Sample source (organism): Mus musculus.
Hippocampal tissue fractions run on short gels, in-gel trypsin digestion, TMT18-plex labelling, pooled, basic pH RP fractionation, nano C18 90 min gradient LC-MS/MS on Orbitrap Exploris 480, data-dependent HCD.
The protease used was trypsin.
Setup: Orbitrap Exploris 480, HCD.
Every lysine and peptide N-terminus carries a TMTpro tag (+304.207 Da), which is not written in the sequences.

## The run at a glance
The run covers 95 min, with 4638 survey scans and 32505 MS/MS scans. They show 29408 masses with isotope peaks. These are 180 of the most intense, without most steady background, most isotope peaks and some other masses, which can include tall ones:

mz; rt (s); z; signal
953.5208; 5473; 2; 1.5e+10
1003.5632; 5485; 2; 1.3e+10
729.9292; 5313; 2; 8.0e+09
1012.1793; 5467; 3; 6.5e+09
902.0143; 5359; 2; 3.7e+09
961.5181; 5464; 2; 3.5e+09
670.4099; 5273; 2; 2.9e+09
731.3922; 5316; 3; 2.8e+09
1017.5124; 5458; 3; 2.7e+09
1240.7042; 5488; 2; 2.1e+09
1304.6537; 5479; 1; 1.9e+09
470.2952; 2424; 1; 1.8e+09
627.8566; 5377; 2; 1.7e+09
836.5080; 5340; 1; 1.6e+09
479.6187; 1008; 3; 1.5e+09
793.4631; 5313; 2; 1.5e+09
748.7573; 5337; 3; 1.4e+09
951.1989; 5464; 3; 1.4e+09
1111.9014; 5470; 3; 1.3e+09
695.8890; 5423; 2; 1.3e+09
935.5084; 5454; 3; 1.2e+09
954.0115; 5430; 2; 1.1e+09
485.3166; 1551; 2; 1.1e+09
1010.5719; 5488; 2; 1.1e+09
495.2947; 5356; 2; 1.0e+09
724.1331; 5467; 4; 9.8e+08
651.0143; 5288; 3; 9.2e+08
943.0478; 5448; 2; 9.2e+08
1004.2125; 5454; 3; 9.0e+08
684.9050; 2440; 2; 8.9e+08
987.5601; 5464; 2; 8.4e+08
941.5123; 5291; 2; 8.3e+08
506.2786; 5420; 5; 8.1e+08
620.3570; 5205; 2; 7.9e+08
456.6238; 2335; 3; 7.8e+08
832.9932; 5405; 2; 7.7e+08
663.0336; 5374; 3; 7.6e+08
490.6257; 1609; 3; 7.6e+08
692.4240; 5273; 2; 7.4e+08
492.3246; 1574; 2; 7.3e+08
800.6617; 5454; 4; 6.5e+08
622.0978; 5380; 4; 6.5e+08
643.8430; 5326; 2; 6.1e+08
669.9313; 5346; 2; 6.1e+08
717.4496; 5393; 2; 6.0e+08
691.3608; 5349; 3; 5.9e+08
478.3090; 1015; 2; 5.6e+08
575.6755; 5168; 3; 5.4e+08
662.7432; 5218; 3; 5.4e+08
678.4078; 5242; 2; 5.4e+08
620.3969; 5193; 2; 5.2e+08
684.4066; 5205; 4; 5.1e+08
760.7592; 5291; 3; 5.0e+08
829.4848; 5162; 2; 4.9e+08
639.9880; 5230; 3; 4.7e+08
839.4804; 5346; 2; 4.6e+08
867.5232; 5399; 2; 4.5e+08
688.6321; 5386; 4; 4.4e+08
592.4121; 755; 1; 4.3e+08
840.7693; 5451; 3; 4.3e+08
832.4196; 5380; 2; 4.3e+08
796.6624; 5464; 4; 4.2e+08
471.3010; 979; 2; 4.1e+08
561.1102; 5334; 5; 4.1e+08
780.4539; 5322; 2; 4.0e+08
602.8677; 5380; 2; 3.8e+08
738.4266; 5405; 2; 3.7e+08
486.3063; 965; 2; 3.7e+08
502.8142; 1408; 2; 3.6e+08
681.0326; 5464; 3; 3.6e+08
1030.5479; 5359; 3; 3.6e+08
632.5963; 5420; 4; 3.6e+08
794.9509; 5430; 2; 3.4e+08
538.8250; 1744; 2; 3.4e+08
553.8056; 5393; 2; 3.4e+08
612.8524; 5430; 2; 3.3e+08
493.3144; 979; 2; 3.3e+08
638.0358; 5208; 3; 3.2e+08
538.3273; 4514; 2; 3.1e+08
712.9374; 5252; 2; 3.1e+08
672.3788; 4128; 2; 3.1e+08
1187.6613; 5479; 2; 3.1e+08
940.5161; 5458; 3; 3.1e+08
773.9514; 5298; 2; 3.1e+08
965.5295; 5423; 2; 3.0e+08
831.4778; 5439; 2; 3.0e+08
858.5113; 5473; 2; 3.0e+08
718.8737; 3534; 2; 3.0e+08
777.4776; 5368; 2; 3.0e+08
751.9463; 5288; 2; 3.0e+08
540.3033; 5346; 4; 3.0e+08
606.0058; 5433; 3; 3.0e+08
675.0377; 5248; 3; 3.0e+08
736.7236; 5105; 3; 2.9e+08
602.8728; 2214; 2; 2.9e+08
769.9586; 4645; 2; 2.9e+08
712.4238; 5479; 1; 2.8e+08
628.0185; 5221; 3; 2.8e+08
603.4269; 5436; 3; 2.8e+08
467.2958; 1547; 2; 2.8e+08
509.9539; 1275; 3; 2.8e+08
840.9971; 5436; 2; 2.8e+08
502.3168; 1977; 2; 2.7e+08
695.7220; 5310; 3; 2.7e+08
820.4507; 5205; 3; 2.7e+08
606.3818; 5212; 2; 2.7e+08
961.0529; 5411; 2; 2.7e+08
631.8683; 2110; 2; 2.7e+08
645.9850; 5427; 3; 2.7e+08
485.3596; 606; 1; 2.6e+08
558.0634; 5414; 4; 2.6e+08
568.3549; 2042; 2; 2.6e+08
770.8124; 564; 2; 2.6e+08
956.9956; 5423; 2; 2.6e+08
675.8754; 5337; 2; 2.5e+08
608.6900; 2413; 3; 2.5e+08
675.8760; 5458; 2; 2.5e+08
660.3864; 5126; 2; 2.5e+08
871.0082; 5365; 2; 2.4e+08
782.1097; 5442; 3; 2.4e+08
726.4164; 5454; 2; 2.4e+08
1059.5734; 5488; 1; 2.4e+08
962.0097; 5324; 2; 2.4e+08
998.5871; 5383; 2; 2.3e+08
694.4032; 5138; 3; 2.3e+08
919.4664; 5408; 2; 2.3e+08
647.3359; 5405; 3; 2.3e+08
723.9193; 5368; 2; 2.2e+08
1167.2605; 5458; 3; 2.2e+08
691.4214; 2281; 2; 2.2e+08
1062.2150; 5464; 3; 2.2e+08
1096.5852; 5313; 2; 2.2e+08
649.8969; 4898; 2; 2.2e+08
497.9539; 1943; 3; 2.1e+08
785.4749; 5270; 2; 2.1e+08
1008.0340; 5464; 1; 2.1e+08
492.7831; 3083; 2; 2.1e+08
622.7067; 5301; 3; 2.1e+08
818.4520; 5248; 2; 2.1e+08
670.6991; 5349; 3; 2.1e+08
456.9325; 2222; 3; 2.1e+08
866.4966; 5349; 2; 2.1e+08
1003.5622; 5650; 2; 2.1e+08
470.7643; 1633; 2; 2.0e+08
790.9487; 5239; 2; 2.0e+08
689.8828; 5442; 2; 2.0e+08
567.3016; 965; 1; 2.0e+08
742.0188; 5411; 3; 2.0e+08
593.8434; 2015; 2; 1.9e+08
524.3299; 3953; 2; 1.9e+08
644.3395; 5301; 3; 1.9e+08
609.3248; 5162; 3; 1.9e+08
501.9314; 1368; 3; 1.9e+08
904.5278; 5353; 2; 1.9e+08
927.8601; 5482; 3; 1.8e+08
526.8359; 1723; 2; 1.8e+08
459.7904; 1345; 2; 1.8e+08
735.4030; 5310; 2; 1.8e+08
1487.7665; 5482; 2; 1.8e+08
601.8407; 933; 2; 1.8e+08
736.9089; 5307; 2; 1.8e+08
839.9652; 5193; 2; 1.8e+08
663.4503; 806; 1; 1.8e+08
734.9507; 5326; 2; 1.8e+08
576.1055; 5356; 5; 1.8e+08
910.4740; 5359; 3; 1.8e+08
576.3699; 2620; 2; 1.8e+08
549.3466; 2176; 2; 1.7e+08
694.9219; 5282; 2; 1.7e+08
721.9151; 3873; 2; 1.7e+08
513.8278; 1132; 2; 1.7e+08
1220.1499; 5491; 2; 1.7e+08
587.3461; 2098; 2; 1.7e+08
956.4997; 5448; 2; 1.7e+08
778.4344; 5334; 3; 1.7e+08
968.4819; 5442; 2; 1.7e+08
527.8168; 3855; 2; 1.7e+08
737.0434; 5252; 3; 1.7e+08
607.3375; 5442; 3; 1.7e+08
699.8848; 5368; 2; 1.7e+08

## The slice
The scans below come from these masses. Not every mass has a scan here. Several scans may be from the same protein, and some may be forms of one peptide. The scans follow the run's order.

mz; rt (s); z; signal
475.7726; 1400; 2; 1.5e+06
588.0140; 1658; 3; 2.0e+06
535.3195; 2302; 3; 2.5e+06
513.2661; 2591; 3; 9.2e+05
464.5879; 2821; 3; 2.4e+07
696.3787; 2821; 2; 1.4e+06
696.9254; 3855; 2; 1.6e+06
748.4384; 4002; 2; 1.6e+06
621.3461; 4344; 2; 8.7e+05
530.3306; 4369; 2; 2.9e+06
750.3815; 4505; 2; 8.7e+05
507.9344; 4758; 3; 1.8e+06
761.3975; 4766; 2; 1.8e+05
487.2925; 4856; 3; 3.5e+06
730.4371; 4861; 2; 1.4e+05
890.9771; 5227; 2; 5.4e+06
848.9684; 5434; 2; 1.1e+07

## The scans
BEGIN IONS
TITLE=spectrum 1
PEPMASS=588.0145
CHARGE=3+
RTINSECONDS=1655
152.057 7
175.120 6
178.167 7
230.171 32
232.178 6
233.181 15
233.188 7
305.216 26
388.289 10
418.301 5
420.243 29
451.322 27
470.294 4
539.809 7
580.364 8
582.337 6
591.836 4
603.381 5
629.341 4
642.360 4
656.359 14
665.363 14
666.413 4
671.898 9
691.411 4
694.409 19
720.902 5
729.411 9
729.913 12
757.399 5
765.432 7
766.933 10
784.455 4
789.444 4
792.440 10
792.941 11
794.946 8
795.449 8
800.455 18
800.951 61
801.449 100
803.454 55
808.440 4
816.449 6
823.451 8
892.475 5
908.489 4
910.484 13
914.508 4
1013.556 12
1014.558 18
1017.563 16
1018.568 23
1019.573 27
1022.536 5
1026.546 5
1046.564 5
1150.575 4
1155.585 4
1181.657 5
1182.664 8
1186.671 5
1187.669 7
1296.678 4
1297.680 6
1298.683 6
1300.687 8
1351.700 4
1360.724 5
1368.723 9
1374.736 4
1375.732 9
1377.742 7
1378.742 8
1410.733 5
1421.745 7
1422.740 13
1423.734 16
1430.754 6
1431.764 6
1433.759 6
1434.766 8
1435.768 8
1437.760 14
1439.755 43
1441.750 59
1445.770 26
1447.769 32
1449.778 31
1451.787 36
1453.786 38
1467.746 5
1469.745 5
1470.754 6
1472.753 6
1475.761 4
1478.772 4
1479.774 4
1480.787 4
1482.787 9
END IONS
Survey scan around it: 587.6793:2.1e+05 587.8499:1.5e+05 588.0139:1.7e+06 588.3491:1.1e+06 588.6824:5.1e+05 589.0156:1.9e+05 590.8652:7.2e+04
Annotated peaks:
mz,ion
451.32,y1+
580.36,y2+
694.41,y3+
823.45,y4+
910.48,y5+
671.90,y6++
420.24,b1+
470.29,b3++
1182.66,b5+
591.84,b5++
656.36,b6++
892.48,y5-H2O+
582.34,parent-NH3+++
305.22,cleaved tag
Proposed peptide: DKSENEK [0.90]

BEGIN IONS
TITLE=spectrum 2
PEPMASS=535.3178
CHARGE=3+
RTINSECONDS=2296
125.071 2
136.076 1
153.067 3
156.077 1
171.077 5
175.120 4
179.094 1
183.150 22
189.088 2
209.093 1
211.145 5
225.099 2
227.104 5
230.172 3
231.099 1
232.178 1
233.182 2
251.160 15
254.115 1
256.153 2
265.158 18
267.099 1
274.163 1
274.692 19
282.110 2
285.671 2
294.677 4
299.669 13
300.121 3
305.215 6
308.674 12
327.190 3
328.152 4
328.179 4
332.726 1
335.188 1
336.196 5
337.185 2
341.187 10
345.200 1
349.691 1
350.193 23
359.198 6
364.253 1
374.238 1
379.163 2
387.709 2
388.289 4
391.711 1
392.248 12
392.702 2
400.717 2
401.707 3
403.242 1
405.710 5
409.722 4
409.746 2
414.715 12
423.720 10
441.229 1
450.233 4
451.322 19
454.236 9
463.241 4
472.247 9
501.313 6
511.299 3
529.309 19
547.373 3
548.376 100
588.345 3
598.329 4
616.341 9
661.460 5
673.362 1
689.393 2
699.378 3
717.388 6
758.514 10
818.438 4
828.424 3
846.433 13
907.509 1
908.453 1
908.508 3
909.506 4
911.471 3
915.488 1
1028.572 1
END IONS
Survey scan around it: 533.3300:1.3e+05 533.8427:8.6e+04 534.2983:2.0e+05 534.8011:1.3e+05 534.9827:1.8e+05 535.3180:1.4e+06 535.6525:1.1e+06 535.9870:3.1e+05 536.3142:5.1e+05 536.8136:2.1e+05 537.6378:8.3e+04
Annotated peaks:
mz,ion
451.32,y1+
548.38,y2+
274.69,y2++
661.46,y3+
758.51,y4+
392.25,b1+
529.31,b2+
265.16,b2++
616.34,b3+
308.67,b3++
717.39,b4+
359.20,b4++
846.43,b5+
423.72,b5++
472.25,b6++
511.30,b2-H2O+
256.15,b2-H2O++
598.33,b3-H2O+
299.67,b3-H2O++
699.38,b4-H2O+
350.19,b4-H2O++
828.42,b5-H2O+
414.72,b5-H2O++
463.24,b6-H2O++
364.25,a1+
501.31,a2+
588.35,a3+
689.39,a4+
818.44,a5+
171.08,ST-H2O internal
183.15,PL-CO internal
189.09,ST internal
209.09,EP-H2O internal
211.15,PL internal
225.10,HS internal
227.10,EP internal
231.10,TE internal
328.15,TEP internal
305.22,cleaved tag
Proposed peptide: SHSTEPLPK [0.99]

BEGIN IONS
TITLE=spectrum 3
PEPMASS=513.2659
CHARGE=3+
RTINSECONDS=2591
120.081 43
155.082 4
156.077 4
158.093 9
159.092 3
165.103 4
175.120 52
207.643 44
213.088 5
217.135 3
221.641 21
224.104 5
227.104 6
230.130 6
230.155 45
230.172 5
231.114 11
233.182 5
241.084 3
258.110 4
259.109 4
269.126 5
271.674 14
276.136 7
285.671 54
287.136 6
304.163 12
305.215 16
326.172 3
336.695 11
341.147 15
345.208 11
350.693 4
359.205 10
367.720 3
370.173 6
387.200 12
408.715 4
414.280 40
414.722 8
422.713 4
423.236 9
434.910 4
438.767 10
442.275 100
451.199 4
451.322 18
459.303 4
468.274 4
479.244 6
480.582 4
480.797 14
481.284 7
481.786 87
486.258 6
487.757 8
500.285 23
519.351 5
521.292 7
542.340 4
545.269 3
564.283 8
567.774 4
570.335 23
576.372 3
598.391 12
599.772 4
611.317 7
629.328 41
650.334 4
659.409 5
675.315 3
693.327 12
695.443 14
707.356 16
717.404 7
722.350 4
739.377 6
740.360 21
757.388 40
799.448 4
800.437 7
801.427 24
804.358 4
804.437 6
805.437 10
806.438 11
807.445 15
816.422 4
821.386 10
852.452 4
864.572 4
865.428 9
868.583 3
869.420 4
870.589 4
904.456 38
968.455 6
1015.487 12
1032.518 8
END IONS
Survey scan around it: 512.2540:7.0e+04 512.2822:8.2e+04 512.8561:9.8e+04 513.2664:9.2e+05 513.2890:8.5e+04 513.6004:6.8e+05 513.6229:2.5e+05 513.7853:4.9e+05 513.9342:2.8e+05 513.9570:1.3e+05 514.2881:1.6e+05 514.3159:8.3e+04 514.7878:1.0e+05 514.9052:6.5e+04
Annotated peaks:
mz,ion
175.12,y1+
304.16,y2+
451.20,y3+
564.28,y4+
693.33,y5+
821.39,y6+
968.46,y7+
442.28,b1+
221.64,b1++
570.34,b2+
285.67,b2++
717.40,b3+
359.21,b3++
423.24,b4++
487.76,b5++
158.09,y1-NH3+
287.14,y2-NH3+
387.20,y3-CH4SO+
500.29,y4-CH4SO+
629.33,y5-CH4SO+
675.32,y5-H2O+
757.39,y6-CH4SO+
804.36,y6-NH3+
904.46,y7-CH4SO+
1032.52,y8-CH4SO+
350.69,b3-NH3++
414.72,b4-NH3++
479.24,b5-NH3++
414.28,a1+
542.34,a2+
120.08,imm F
305.22,cleaved tag
Proposed peptide: HQFQELM[Oxidation]ER [0.99]

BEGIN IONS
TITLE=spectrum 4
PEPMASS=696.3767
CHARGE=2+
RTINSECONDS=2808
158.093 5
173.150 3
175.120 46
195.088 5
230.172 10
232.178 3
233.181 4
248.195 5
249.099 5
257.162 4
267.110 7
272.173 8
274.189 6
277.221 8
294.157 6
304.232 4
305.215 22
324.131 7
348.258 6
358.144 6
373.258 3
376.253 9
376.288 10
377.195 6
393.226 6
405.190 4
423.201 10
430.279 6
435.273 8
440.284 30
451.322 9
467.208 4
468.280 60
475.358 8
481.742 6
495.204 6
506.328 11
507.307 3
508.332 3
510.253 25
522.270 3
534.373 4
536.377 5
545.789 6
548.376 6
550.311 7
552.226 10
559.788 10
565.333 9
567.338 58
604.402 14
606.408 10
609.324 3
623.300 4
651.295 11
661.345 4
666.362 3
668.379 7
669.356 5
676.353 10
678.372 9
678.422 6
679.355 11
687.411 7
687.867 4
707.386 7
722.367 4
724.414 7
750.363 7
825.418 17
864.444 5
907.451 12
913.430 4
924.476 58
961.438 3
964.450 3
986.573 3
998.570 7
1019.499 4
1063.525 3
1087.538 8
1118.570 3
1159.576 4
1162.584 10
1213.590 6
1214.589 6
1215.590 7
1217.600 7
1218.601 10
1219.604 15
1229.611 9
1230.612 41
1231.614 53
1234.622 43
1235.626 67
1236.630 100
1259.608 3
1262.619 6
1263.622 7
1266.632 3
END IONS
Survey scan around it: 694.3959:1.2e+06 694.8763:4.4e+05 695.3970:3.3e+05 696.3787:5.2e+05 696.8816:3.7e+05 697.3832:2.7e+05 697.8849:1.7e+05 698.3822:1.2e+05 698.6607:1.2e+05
Annotated peaks:
mz,ion
175.12,y1+
274.19,y2+
373.26,y3+
430.28,y4+
567.34,y5+
924.48,y8+
468.28,b1+
565.33,b2+
825.42,b4+
481.74,b5++
1019.50,b6+
510.25,b6++
1118.57,b7+
559.79,b7++
609.32,b8++
158.09,y1-NH3+
257.16,y2-NH3+
550.31,y5-NH3+
679.36,y6-NH3+
907.45,y8-NH3+
440.28,a1+
668.38,a3+
687.87,parent-NH3++
294.16,HGV internal
324.13,EHG internal
358.14,PME internal
393.23,HGVV internal
423.20,EHGV internal
495.20,PMEH internal
552.23,PMEHG internal
651.30,PMEHGV internal
305.22,cleaved tag
Proposed peptide: YPMEHGVVR [0.99]

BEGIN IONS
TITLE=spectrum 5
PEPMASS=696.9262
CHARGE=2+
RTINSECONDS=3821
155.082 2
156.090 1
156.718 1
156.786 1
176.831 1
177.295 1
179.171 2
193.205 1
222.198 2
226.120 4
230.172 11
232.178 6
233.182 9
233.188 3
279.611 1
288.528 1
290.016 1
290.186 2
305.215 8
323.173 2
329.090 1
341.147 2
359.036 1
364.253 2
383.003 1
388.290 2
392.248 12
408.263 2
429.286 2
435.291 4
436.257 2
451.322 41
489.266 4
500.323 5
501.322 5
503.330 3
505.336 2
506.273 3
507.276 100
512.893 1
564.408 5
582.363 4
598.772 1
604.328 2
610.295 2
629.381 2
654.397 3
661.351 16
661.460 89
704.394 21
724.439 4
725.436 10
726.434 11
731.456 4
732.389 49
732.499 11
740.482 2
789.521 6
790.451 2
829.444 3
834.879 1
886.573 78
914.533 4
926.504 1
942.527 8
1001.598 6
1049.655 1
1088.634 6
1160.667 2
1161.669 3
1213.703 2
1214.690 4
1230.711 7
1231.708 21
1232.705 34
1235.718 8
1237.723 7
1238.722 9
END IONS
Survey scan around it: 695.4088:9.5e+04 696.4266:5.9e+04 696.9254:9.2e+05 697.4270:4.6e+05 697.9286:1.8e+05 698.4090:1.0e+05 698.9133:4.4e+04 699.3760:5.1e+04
Annotated peaks:
mz,ion
451.32,y1+
564.41,y2+
661.46,y3+
732.50,y4+
789.52,y5+
886.57,y6+
1001.60,y7+
392.25,b1+
507.28,b2+
604.33,b3+
661.35,b4+
732.39,b5+
829.44,b6+
942.53,b7+
489.27,b2-H2O+
364.25,a1+
704.39,a5+
914.53,a7+
155.08,PG internal
226.12,PGA internal
323.17,PGAP internal
341.15,DPGA internal
436.26,PGAPI internal
305.22,cleaved tag
Proposed peptide: SDPGAPIK [0.99]

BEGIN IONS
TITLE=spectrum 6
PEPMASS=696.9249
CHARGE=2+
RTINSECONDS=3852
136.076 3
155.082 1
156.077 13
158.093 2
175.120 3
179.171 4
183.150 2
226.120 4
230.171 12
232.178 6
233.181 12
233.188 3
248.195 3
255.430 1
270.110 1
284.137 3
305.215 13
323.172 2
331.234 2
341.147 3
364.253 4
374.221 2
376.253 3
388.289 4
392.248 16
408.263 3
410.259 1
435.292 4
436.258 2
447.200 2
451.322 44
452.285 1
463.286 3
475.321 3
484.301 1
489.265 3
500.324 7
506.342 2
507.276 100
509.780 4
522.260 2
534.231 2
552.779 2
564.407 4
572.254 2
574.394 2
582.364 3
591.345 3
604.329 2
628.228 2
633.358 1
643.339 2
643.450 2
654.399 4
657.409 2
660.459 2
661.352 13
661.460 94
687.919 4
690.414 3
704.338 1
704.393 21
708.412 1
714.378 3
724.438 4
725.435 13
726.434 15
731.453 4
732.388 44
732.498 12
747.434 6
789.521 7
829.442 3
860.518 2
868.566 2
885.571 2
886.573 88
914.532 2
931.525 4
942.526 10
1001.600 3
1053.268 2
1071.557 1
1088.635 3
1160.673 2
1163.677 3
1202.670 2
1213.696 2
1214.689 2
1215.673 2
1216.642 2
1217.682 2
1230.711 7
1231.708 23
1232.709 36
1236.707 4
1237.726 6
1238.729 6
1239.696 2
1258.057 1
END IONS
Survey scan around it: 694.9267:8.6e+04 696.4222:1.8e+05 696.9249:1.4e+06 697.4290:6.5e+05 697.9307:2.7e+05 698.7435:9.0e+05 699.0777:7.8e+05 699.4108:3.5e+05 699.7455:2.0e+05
Same precursor as scan 5. Shared peaks include that scan's b7+, y1+, y2+, y3+, y4+, y5+, y6+ and y7+.
Annotated peaks:
mz,ion
451.32,y1+
564.41,y2+
661.46,y3+
732.50,y4+
789.52,y5+
886.57,y6+
1001.60,y7+
392.25,b1+
507.28,b2+
604.33,b3+
661.35,b4+
732.39,b5+
829.44,b6+
942.53,b7+
643.45,y3-H2O+
489.27,b2-H2O+
643.34,b4-H2O+
714.38,b5-H2O+
364.25,a1+
633.36,a4+
704.39,a5+
914.53,a7+
687.92,parent-H2O++
155.08,PG internal
226.12,PGA internal
270.11,DPG internal
323.17,PGAP internal
341.15,DPGA internal
436.26,PGAPI internal
305.22,cleaved tag
Proposed peptide: SDPGAPIK [0.99]

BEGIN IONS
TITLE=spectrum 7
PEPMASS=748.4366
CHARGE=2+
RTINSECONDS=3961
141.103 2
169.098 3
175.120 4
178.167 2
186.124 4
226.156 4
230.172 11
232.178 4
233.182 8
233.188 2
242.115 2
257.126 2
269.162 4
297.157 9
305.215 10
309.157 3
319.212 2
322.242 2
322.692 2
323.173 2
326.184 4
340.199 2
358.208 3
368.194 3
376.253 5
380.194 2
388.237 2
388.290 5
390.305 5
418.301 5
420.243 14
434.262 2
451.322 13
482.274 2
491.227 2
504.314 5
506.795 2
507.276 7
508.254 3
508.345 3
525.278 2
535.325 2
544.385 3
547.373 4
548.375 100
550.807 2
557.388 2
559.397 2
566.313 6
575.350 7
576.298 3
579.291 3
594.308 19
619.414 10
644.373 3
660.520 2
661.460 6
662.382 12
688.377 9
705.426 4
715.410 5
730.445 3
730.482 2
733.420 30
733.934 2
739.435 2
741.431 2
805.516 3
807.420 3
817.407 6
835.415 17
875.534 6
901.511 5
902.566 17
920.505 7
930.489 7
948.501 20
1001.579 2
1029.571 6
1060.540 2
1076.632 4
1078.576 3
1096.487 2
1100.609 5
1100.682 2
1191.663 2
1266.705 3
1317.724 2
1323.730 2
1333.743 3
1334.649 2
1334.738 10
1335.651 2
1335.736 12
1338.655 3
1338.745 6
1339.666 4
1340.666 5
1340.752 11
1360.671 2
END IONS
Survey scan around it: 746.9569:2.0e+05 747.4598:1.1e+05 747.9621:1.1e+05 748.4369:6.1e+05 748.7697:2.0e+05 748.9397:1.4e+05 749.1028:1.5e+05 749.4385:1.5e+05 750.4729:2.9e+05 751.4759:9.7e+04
Annotated peaks:
mz,ion
451.32,y1+
548.38,y2+
661.46,y3+
805.52,y5+
902.57,y6+
1076.63,y8+
420.24,b1+
507.28,b2+
594.31,b3+
835.42,b6+
948.50,b7+
730.48,y4-H2O+
576.30,b3-H2O+
817.41,b6-H2O+
930.49,b7-H2O+
566.31,a3+
807.42,a6+
920.51,a7+
739.44,parent-H2O++
242.12,SPG internal
305.22,cleaved tag
Proposed peptide: DSSPGSLPK [0.99]

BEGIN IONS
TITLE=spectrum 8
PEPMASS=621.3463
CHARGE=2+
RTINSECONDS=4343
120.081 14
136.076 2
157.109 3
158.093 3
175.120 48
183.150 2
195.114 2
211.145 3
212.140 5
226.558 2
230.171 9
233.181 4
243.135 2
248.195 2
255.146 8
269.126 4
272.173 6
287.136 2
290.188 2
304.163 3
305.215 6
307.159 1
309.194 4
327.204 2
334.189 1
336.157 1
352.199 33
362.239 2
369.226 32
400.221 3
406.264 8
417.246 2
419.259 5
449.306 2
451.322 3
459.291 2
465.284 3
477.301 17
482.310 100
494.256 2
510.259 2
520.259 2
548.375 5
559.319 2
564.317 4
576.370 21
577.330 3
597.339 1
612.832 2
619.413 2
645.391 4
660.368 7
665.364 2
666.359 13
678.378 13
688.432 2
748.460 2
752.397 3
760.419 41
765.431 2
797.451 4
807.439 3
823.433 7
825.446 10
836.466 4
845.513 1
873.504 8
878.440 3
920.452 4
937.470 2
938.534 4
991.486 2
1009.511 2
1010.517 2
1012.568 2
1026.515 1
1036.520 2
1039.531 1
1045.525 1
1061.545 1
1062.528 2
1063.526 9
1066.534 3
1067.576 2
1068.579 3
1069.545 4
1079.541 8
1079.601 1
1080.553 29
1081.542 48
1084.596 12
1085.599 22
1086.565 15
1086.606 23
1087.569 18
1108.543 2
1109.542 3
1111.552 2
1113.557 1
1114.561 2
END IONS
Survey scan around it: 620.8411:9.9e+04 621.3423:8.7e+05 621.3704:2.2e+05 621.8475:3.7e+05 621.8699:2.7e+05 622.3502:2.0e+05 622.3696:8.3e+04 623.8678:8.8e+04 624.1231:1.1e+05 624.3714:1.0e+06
Annotated peaks:
mz,ion
175.12,y1+
304.16,y2+
417.25,y3+
564.32,y4+
665.36,y5+
752.40,y6+
823.43,y7+
419.26,b1+
577.33,b3+
678.38,b4+
825.45,b5+
938.53,b6+
1067.58,b7+
157.11,y1-H2O+
158.09,y1-NH3+
287.14,y2-NH3+
400.22,y3-NH3+
559.32,b3-H2O+
660.37,b4-H2O+
807.44,b5-H2O+
797.45,a5+
612.83,parent-NH3++
120.08,imm F
305.22,cleaved tag
1068.58,b7+ isotope
Proposed peptide: NASTFLER [0.99]

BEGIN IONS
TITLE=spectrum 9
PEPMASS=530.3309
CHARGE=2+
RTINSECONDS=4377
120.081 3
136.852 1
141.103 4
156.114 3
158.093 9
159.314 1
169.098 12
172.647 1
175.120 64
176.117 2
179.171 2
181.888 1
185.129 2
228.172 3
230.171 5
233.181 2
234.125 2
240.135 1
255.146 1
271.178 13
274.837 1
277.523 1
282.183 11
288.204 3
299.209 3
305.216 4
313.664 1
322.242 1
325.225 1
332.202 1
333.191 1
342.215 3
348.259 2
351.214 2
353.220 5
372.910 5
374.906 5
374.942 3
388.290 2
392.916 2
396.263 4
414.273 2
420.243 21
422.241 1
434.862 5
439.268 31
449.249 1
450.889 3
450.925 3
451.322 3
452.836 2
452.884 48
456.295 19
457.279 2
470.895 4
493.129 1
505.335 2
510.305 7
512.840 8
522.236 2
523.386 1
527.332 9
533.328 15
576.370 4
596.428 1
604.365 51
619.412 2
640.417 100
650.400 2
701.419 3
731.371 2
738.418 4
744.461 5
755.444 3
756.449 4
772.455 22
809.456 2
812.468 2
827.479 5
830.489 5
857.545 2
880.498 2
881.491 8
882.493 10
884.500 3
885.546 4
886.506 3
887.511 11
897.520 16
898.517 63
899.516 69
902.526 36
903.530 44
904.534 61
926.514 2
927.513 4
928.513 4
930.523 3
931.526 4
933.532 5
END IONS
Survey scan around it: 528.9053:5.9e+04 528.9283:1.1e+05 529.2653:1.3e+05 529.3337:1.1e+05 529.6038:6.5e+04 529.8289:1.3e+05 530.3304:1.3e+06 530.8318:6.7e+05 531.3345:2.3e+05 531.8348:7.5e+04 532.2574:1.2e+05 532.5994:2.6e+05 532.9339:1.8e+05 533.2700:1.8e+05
Annotated peaks:
mz,ion
175.12,y1+
288.20,y2+
456.30,y4+
527.33,y5+
640.42,y6+
420.24,b1+
533.33,b2+
604.37,b3+
701.42,b4+
772.46,b5+
885.55,b6+
158.09,y1-NH3+
271.18,y2-NH3+
342.22,y3-NH3+
439.27,y4-NH3+
510.31,y5-NH3+
505.34,a2+
576.37,a3+
744.46,a5+
857.55,a6+
240.14,APA internal
282.18,LAP internal
353.22,LAPA internal
305.22,cleaved tag
Proposed peptide: DLAPALR [0.95]

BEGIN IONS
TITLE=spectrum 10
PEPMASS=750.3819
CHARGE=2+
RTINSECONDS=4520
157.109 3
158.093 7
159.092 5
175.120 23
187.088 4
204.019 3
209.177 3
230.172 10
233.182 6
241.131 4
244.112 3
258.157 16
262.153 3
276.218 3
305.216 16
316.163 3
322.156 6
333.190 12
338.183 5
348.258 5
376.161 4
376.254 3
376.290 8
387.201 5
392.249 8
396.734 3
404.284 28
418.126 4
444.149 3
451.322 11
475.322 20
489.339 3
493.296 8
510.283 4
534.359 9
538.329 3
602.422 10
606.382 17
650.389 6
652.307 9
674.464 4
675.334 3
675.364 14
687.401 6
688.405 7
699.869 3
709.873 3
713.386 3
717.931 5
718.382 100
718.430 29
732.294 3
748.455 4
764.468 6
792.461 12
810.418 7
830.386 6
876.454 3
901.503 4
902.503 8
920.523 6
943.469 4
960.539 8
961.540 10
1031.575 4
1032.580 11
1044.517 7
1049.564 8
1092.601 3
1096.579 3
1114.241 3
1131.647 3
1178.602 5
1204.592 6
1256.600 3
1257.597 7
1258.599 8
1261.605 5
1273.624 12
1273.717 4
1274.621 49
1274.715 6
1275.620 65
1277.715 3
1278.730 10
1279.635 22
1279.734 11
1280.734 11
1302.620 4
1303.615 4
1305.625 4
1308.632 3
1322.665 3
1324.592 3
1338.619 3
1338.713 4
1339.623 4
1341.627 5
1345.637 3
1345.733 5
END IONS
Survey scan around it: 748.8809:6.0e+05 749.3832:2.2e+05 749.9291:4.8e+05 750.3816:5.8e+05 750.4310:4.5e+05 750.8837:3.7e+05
Annotated peaks:
mz,ion
175.12,y1+
322.16,y2+
392.25,b1+
493.30,b2+
606.38,b3+
792.46,b4+
920.52,b5+
1049.56,b6+
1178.60,b7+
157.11,y1-H2O+
158.09,y1-NH3+
258.16,y2-CH4SO+
387.20,y3-CH4SO+
830.39,y6-CH4SO+
943.47,y7-CH4SO+
1044.52,y8-CH4SO+
902.50,b5-H2O+
764.47,a4+
718.38,parent-CH4SO++
159.09,imm W
305.22,cleaved tag
Proposed peptide: STLWQEEM[Oxidation]R [0.90]

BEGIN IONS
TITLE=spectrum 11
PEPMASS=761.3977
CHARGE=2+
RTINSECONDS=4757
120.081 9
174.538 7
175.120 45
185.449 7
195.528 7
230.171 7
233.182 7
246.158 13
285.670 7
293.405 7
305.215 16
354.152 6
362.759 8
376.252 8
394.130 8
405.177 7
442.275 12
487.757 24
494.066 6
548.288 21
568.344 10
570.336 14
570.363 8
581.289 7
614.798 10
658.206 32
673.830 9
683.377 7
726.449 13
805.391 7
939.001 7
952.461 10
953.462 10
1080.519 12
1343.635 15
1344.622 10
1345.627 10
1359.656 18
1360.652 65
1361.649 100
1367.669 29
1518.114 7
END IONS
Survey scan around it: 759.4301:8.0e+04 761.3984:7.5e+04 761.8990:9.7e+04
Compared with scan 3, the neutral mass is about 16.00 Da lighter. Recurring here: that scan's b1+, b2+, b5++ and y1+. Shifted by that mass: scan 3's y4+ to 548.29, y6+ to 805.39, y7+ to 952.46.
Annotated peaks:
mz,ion
175.12,y1+
548.29,y4+
805.39,y6+
952.46,y7+
1080.52,y8+
442.28,b1+
570.34,b2+
487.76,b5++
405.18,FQE internal
120.08,imm F
305.22,cleaved tag
953.46,y7+ isotope
Proposed peptide: HQFQELMER [0.98]

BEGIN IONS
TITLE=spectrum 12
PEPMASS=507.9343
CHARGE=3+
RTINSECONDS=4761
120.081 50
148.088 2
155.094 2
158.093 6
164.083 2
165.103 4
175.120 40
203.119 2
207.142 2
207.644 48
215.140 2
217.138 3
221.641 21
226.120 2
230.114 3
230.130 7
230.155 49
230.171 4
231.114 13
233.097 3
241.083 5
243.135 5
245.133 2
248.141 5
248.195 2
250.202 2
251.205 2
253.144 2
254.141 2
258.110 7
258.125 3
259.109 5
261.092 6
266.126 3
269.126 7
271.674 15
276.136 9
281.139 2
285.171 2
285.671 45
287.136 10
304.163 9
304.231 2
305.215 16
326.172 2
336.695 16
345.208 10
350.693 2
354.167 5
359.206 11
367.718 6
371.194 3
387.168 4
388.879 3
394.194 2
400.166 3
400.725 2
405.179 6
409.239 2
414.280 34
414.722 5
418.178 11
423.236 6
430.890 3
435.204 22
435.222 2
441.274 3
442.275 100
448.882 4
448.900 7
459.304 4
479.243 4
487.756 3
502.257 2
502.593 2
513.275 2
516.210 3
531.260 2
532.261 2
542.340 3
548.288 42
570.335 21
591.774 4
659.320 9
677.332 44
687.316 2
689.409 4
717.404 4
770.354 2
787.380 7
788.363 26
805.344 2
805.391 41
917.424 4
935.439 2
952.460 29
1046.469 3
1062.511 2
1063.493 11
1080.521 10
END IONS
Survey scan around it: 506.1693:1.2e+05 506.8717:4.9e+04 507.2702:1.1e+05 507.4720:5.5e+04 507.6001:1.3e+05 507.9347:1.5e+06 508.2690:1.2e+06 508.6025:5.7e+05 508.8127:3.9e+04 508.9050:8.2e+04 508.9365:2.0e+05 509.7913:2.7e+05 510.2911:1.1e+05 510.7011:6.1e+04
Same neutral mass as scan 11, in a different charge state and at about the same time. Recurring here: scan 11's b1+, b2+, b5++, y1+, y4+, y6+, y7+ and y8+.
Annotated peaks:
mz,ion
175.12,y1+
304.16,y2+
435.20,y3+
548.29,y4+
677.33,y5+
805.39,y6+
952.46,y7+
1080.52,y8+
442.28,b1+
221.64,b1++
570.34,b2+
285.67,b2++
717.40,b3+
359.21,b3++
423.24,b4++
487.76,b5++
158.09,y1-NH3+
287.14,y2-NH3+
418.18,y3-NH3+
531.26,y4-NH3+
659.32,y5-H2O+
787.38,y6-H2O+
788.36,y6-NH3+
394.19,y6-H2O++
935.44,y7-NH3+
1062.51,y8-H2O+
1063.49,y8-NH3+
350.69,b3-NH3++
414.72,b4-NH3++
479.24,b5-NH3++
414.28,a1+
542.34,a2+
689.41,a3+
502.26,parent-NH3+++
215.14,EL-CO internal
217.14,LM-CO internal
230.11,QE-CO internal
233.10,ME-CO internal
243.14,EL internal
245.13,LM internal
248.14,QF-CO internal
258.11,QE internal
261.09,ME internal
276.14,QF internal
371.19,QEL internal
387.17,FQE-H2O internal
405.18,FQE internal
120.08,imm F
305.22,cleaved tag
502.59,parent-NH3+++ isotope
Proposed peptide: HQFQELMER [0.99]

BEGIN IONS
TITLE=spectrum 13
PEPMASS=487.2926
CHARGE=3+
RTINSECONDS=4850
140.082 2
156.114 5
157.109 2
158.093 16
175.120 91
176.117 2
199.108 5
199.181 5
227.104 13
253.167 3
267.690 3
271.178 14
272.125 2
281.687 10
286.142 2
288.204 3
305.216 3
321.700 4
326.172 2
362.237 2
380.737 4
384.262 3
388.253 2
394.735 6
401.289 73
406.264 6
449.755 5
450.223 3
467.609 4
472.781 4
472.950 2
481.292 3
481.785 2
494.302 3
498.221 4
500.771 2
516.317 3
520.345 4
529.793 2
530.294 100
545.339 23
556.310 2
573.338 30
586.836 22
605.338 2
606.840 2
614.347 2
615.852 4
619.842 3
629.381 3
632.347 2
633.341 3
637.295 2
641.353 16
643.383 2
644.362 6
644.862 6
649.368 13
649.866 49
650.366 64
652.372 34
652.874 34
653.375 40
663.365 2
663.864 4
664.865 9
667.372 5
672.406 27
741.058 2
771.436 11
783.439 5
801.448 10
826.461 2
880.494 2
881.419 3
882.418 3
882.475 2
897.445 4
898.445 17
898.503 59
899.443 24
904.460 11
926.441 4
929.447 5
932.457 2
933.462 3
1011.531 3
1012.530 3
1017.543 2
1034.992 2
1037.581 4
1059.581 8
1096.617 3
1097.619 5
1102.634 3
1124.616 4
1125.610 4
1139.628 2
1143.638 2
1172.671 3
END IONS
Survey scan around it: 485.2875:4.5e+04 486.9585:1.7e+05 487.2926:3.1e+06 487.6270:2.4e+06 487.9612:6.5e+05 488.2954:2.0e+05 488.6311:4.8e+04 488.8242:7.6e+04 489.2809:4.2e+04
Annotated peaks:
mz,ion
175.12,y1+
288.20,y2+
401.29,y3+
516.32,y4+
573.34,y5+
672.41,y6+
801.45,y7+
898.50,y8+
449.76,y8++
406.26,b1+
281.69,b2++
394.74,b4++
472.78,b6++
1059.58,b7+
530.29,b7++
1172.67,b8+
586.84,b8++
643.38,b9++
157.11,y1-H2O+
158.09,y1-NH3+
271.18,y2-NH3+
384.26,y3-NH3+
556.31,y5-NH3+
783.44,y7-H2O+
880.49,y8-H2O+
1037.58,y9-NH3+
545.34,b2-NH3+
321.70,b3-NH3++
771.44,b4-NH3+
481.29,parent-H2O+++
199.11,PE-CO internal
227.10,PE internal
272.13,VGD internal
286.14,EVG internal
326.17,PEV internal
498.22,PEVGD internal
305.22,cleaved tag
Proposed peptide: TRPEVGDLLR [0.99]

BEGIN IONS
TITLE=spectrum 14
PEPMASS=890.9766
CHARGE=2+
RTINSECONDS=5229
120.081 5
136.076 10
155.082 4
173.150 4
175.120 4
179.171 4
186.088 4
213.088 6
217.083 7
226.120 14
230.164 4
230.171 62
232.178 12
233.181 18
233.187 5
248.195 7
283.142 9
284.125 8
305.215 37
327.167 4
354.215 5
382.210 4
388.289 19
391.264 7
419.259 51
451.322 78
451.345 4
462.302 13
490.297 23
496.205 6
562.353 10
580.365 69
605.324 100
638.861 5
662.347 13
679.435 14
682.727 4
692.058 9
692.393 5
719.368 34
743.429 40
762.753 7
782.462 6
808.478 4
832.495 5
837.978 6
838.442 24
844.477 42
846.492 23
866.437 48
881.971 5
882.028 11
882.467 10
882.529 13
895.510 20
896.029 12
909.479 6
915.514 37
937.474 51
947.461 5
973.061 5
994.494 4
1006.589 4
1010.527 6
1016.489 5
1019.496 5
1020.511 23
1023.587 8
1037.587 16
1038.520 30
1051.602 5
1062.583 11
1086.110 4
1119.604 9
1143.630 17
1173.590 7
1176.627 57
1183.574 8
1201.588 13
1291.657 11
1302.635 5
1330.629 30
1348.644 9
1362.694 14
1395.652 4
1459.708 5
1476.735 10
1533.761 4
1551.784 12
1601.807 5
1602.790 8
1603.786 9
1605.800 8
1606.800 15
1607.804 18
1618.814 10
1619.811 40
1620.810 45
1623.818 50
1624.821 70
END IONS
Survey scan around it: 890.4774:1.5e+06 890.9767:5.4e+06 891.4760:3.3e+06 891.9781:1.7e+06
Annotated peaks:
mz,ion
451.32,y1+
580.37,y2+
743.43,y3+
844.48,y4+
915.51,y5+
1062.58,y6+
1119.60,y7+
1176.63,y8+
1291.66,y9+
1362.69,y10+
419.26,b1+
490.30,b2+
605.32,b3+
662.35,b4+
719.37,b5+
866.44,b6+
937.47,b7+
1038.52,b8+
1201.59,b9+
1330.63,b10+
562.35,y2-H2O+
1020.51,b8-H2O+
1183.57,b9-H2O+
391.26,a1+
462.30,a2+
838.44,a6+
909.48,a7+
1010.53,a8+
1173.59,a9+
1302.64,a10+
881.97,parent-H2O++
882.47,parent-NH3++
120.08,imm F
136.08,imm Y
305.22,cleaved tag
Proposed peptide: NADGGFATYEK [0.99]

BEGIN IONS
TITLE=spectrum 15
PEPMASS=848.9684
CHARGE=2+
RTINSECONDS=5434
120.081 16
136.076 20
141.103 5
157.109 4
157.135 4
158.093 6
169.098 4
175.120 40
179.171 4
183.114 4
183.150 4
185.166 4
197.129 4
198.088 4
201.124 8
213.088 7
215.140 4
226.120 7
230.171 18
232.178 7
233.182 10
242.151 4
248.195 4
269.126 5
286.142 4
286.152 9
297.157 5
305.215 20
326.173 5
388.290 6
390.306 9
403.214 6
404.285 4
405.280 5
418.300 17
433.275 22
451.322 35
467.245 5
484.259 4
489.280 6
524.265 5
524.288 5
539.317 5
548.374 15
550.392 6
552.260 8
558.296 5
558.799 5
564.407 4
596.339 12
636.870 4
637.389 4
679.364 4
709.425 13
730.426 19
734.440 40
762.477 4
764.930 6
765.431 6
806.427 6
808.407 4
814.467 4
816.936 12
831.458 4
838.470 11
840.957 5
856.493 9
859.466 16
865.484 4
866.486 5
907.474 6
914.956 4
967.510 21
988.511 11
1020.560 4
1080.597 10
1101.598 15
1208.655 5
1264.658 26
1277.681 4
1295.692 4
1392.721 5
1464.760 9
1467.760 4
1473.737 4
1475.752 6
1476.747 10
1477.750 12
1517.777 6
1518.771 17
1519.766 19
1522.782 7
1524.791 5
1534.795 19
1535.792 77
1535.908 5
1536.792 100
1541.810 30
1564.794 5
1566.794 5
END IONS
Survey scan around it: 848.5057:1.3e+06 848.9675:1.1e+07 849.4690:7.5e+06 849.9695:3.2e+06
Annotated peaks:
mz,ion
175.12,y1+
489.28,y4+
730.43,y6+
859.47,y7+
988.51,y8+
1101.60,y9+
1264.66,y10+
433.28,b1+
596.34,b2+
709.43,b3+
838.47,b4+
967.51,b5+
1080.60,b6+
1208.66,b7+
1295.69,b8+
157.11,y1-H2O+
158.09,y1-NH3+
286.15,y2-NH3+
1277.68,b8-H2O+
405.28,a1+
136.08,imm Y
305.22,cleaved tag
Proposed peptide: QYLEELQSVQR [0.99]

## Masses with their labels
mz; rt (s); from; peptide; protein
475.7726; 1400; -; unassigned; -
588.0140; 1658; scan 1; DKSENEK; Luzp1
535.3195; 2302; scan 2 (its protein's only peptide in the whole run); SHSTEPLPK; Nyap2 (rests on one peptide)
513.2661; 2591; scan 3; HQFQELM[Oxidation]ER; Mprip
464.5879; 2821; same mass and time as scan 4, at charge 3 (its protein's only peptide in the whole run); YPMEHGVVR; Actr1b (rests on one peptide)
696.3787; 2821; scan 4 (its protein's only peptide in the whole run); YPMEHGVVR; Actr1b (rests on one peptide)
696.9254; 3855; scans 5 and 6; SDPGAPIK; Mprip
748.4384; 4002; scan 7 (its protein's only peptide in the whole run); DSSPGSLPK; Ddx20 (rests on one peptide)
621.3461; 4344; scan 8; NASTFLER; Luzp1
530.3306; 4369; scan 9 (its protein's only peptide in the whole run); DLAPALR; Atp9a (rests on one peptide)
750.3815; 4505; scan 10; STLWQEEM[Oxidation]R; Mprip
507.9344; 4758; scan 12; HQFQELMER; Mprip
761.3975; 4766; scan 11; HQFQELMER; Mprip
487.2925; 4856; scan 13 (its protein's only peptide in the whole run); TRPEVGDLLR; Ric8a (rests on one peptide)
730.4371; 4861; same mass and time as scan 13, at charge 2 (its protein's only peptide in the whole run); TRPEVGDLLR; Ric8a (rests on one peptide)
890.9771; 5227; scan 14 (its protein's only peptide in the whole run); NADGGFATYEK; Lss (rests on one peptide)
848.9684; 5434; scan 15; QYLEELQSVQR; Mprip

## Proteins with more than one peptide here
- Scans 1 and 8: 2 peptides of Leucine zipper protein 1 (Luzp1, Q8R4U7). These scans cover residues 231-238 and 274-280 of its 1068 residues.
- Scans 3, 5, 6, 10, 11, 12 and 15: 4 peptides of Myosin phosphatase Rho-interacting protein (Mprip, Q5SWZ5). These scans cover residues 202-210, 957-965, 1151-1158 and 2039-2049 of its 2269 residues.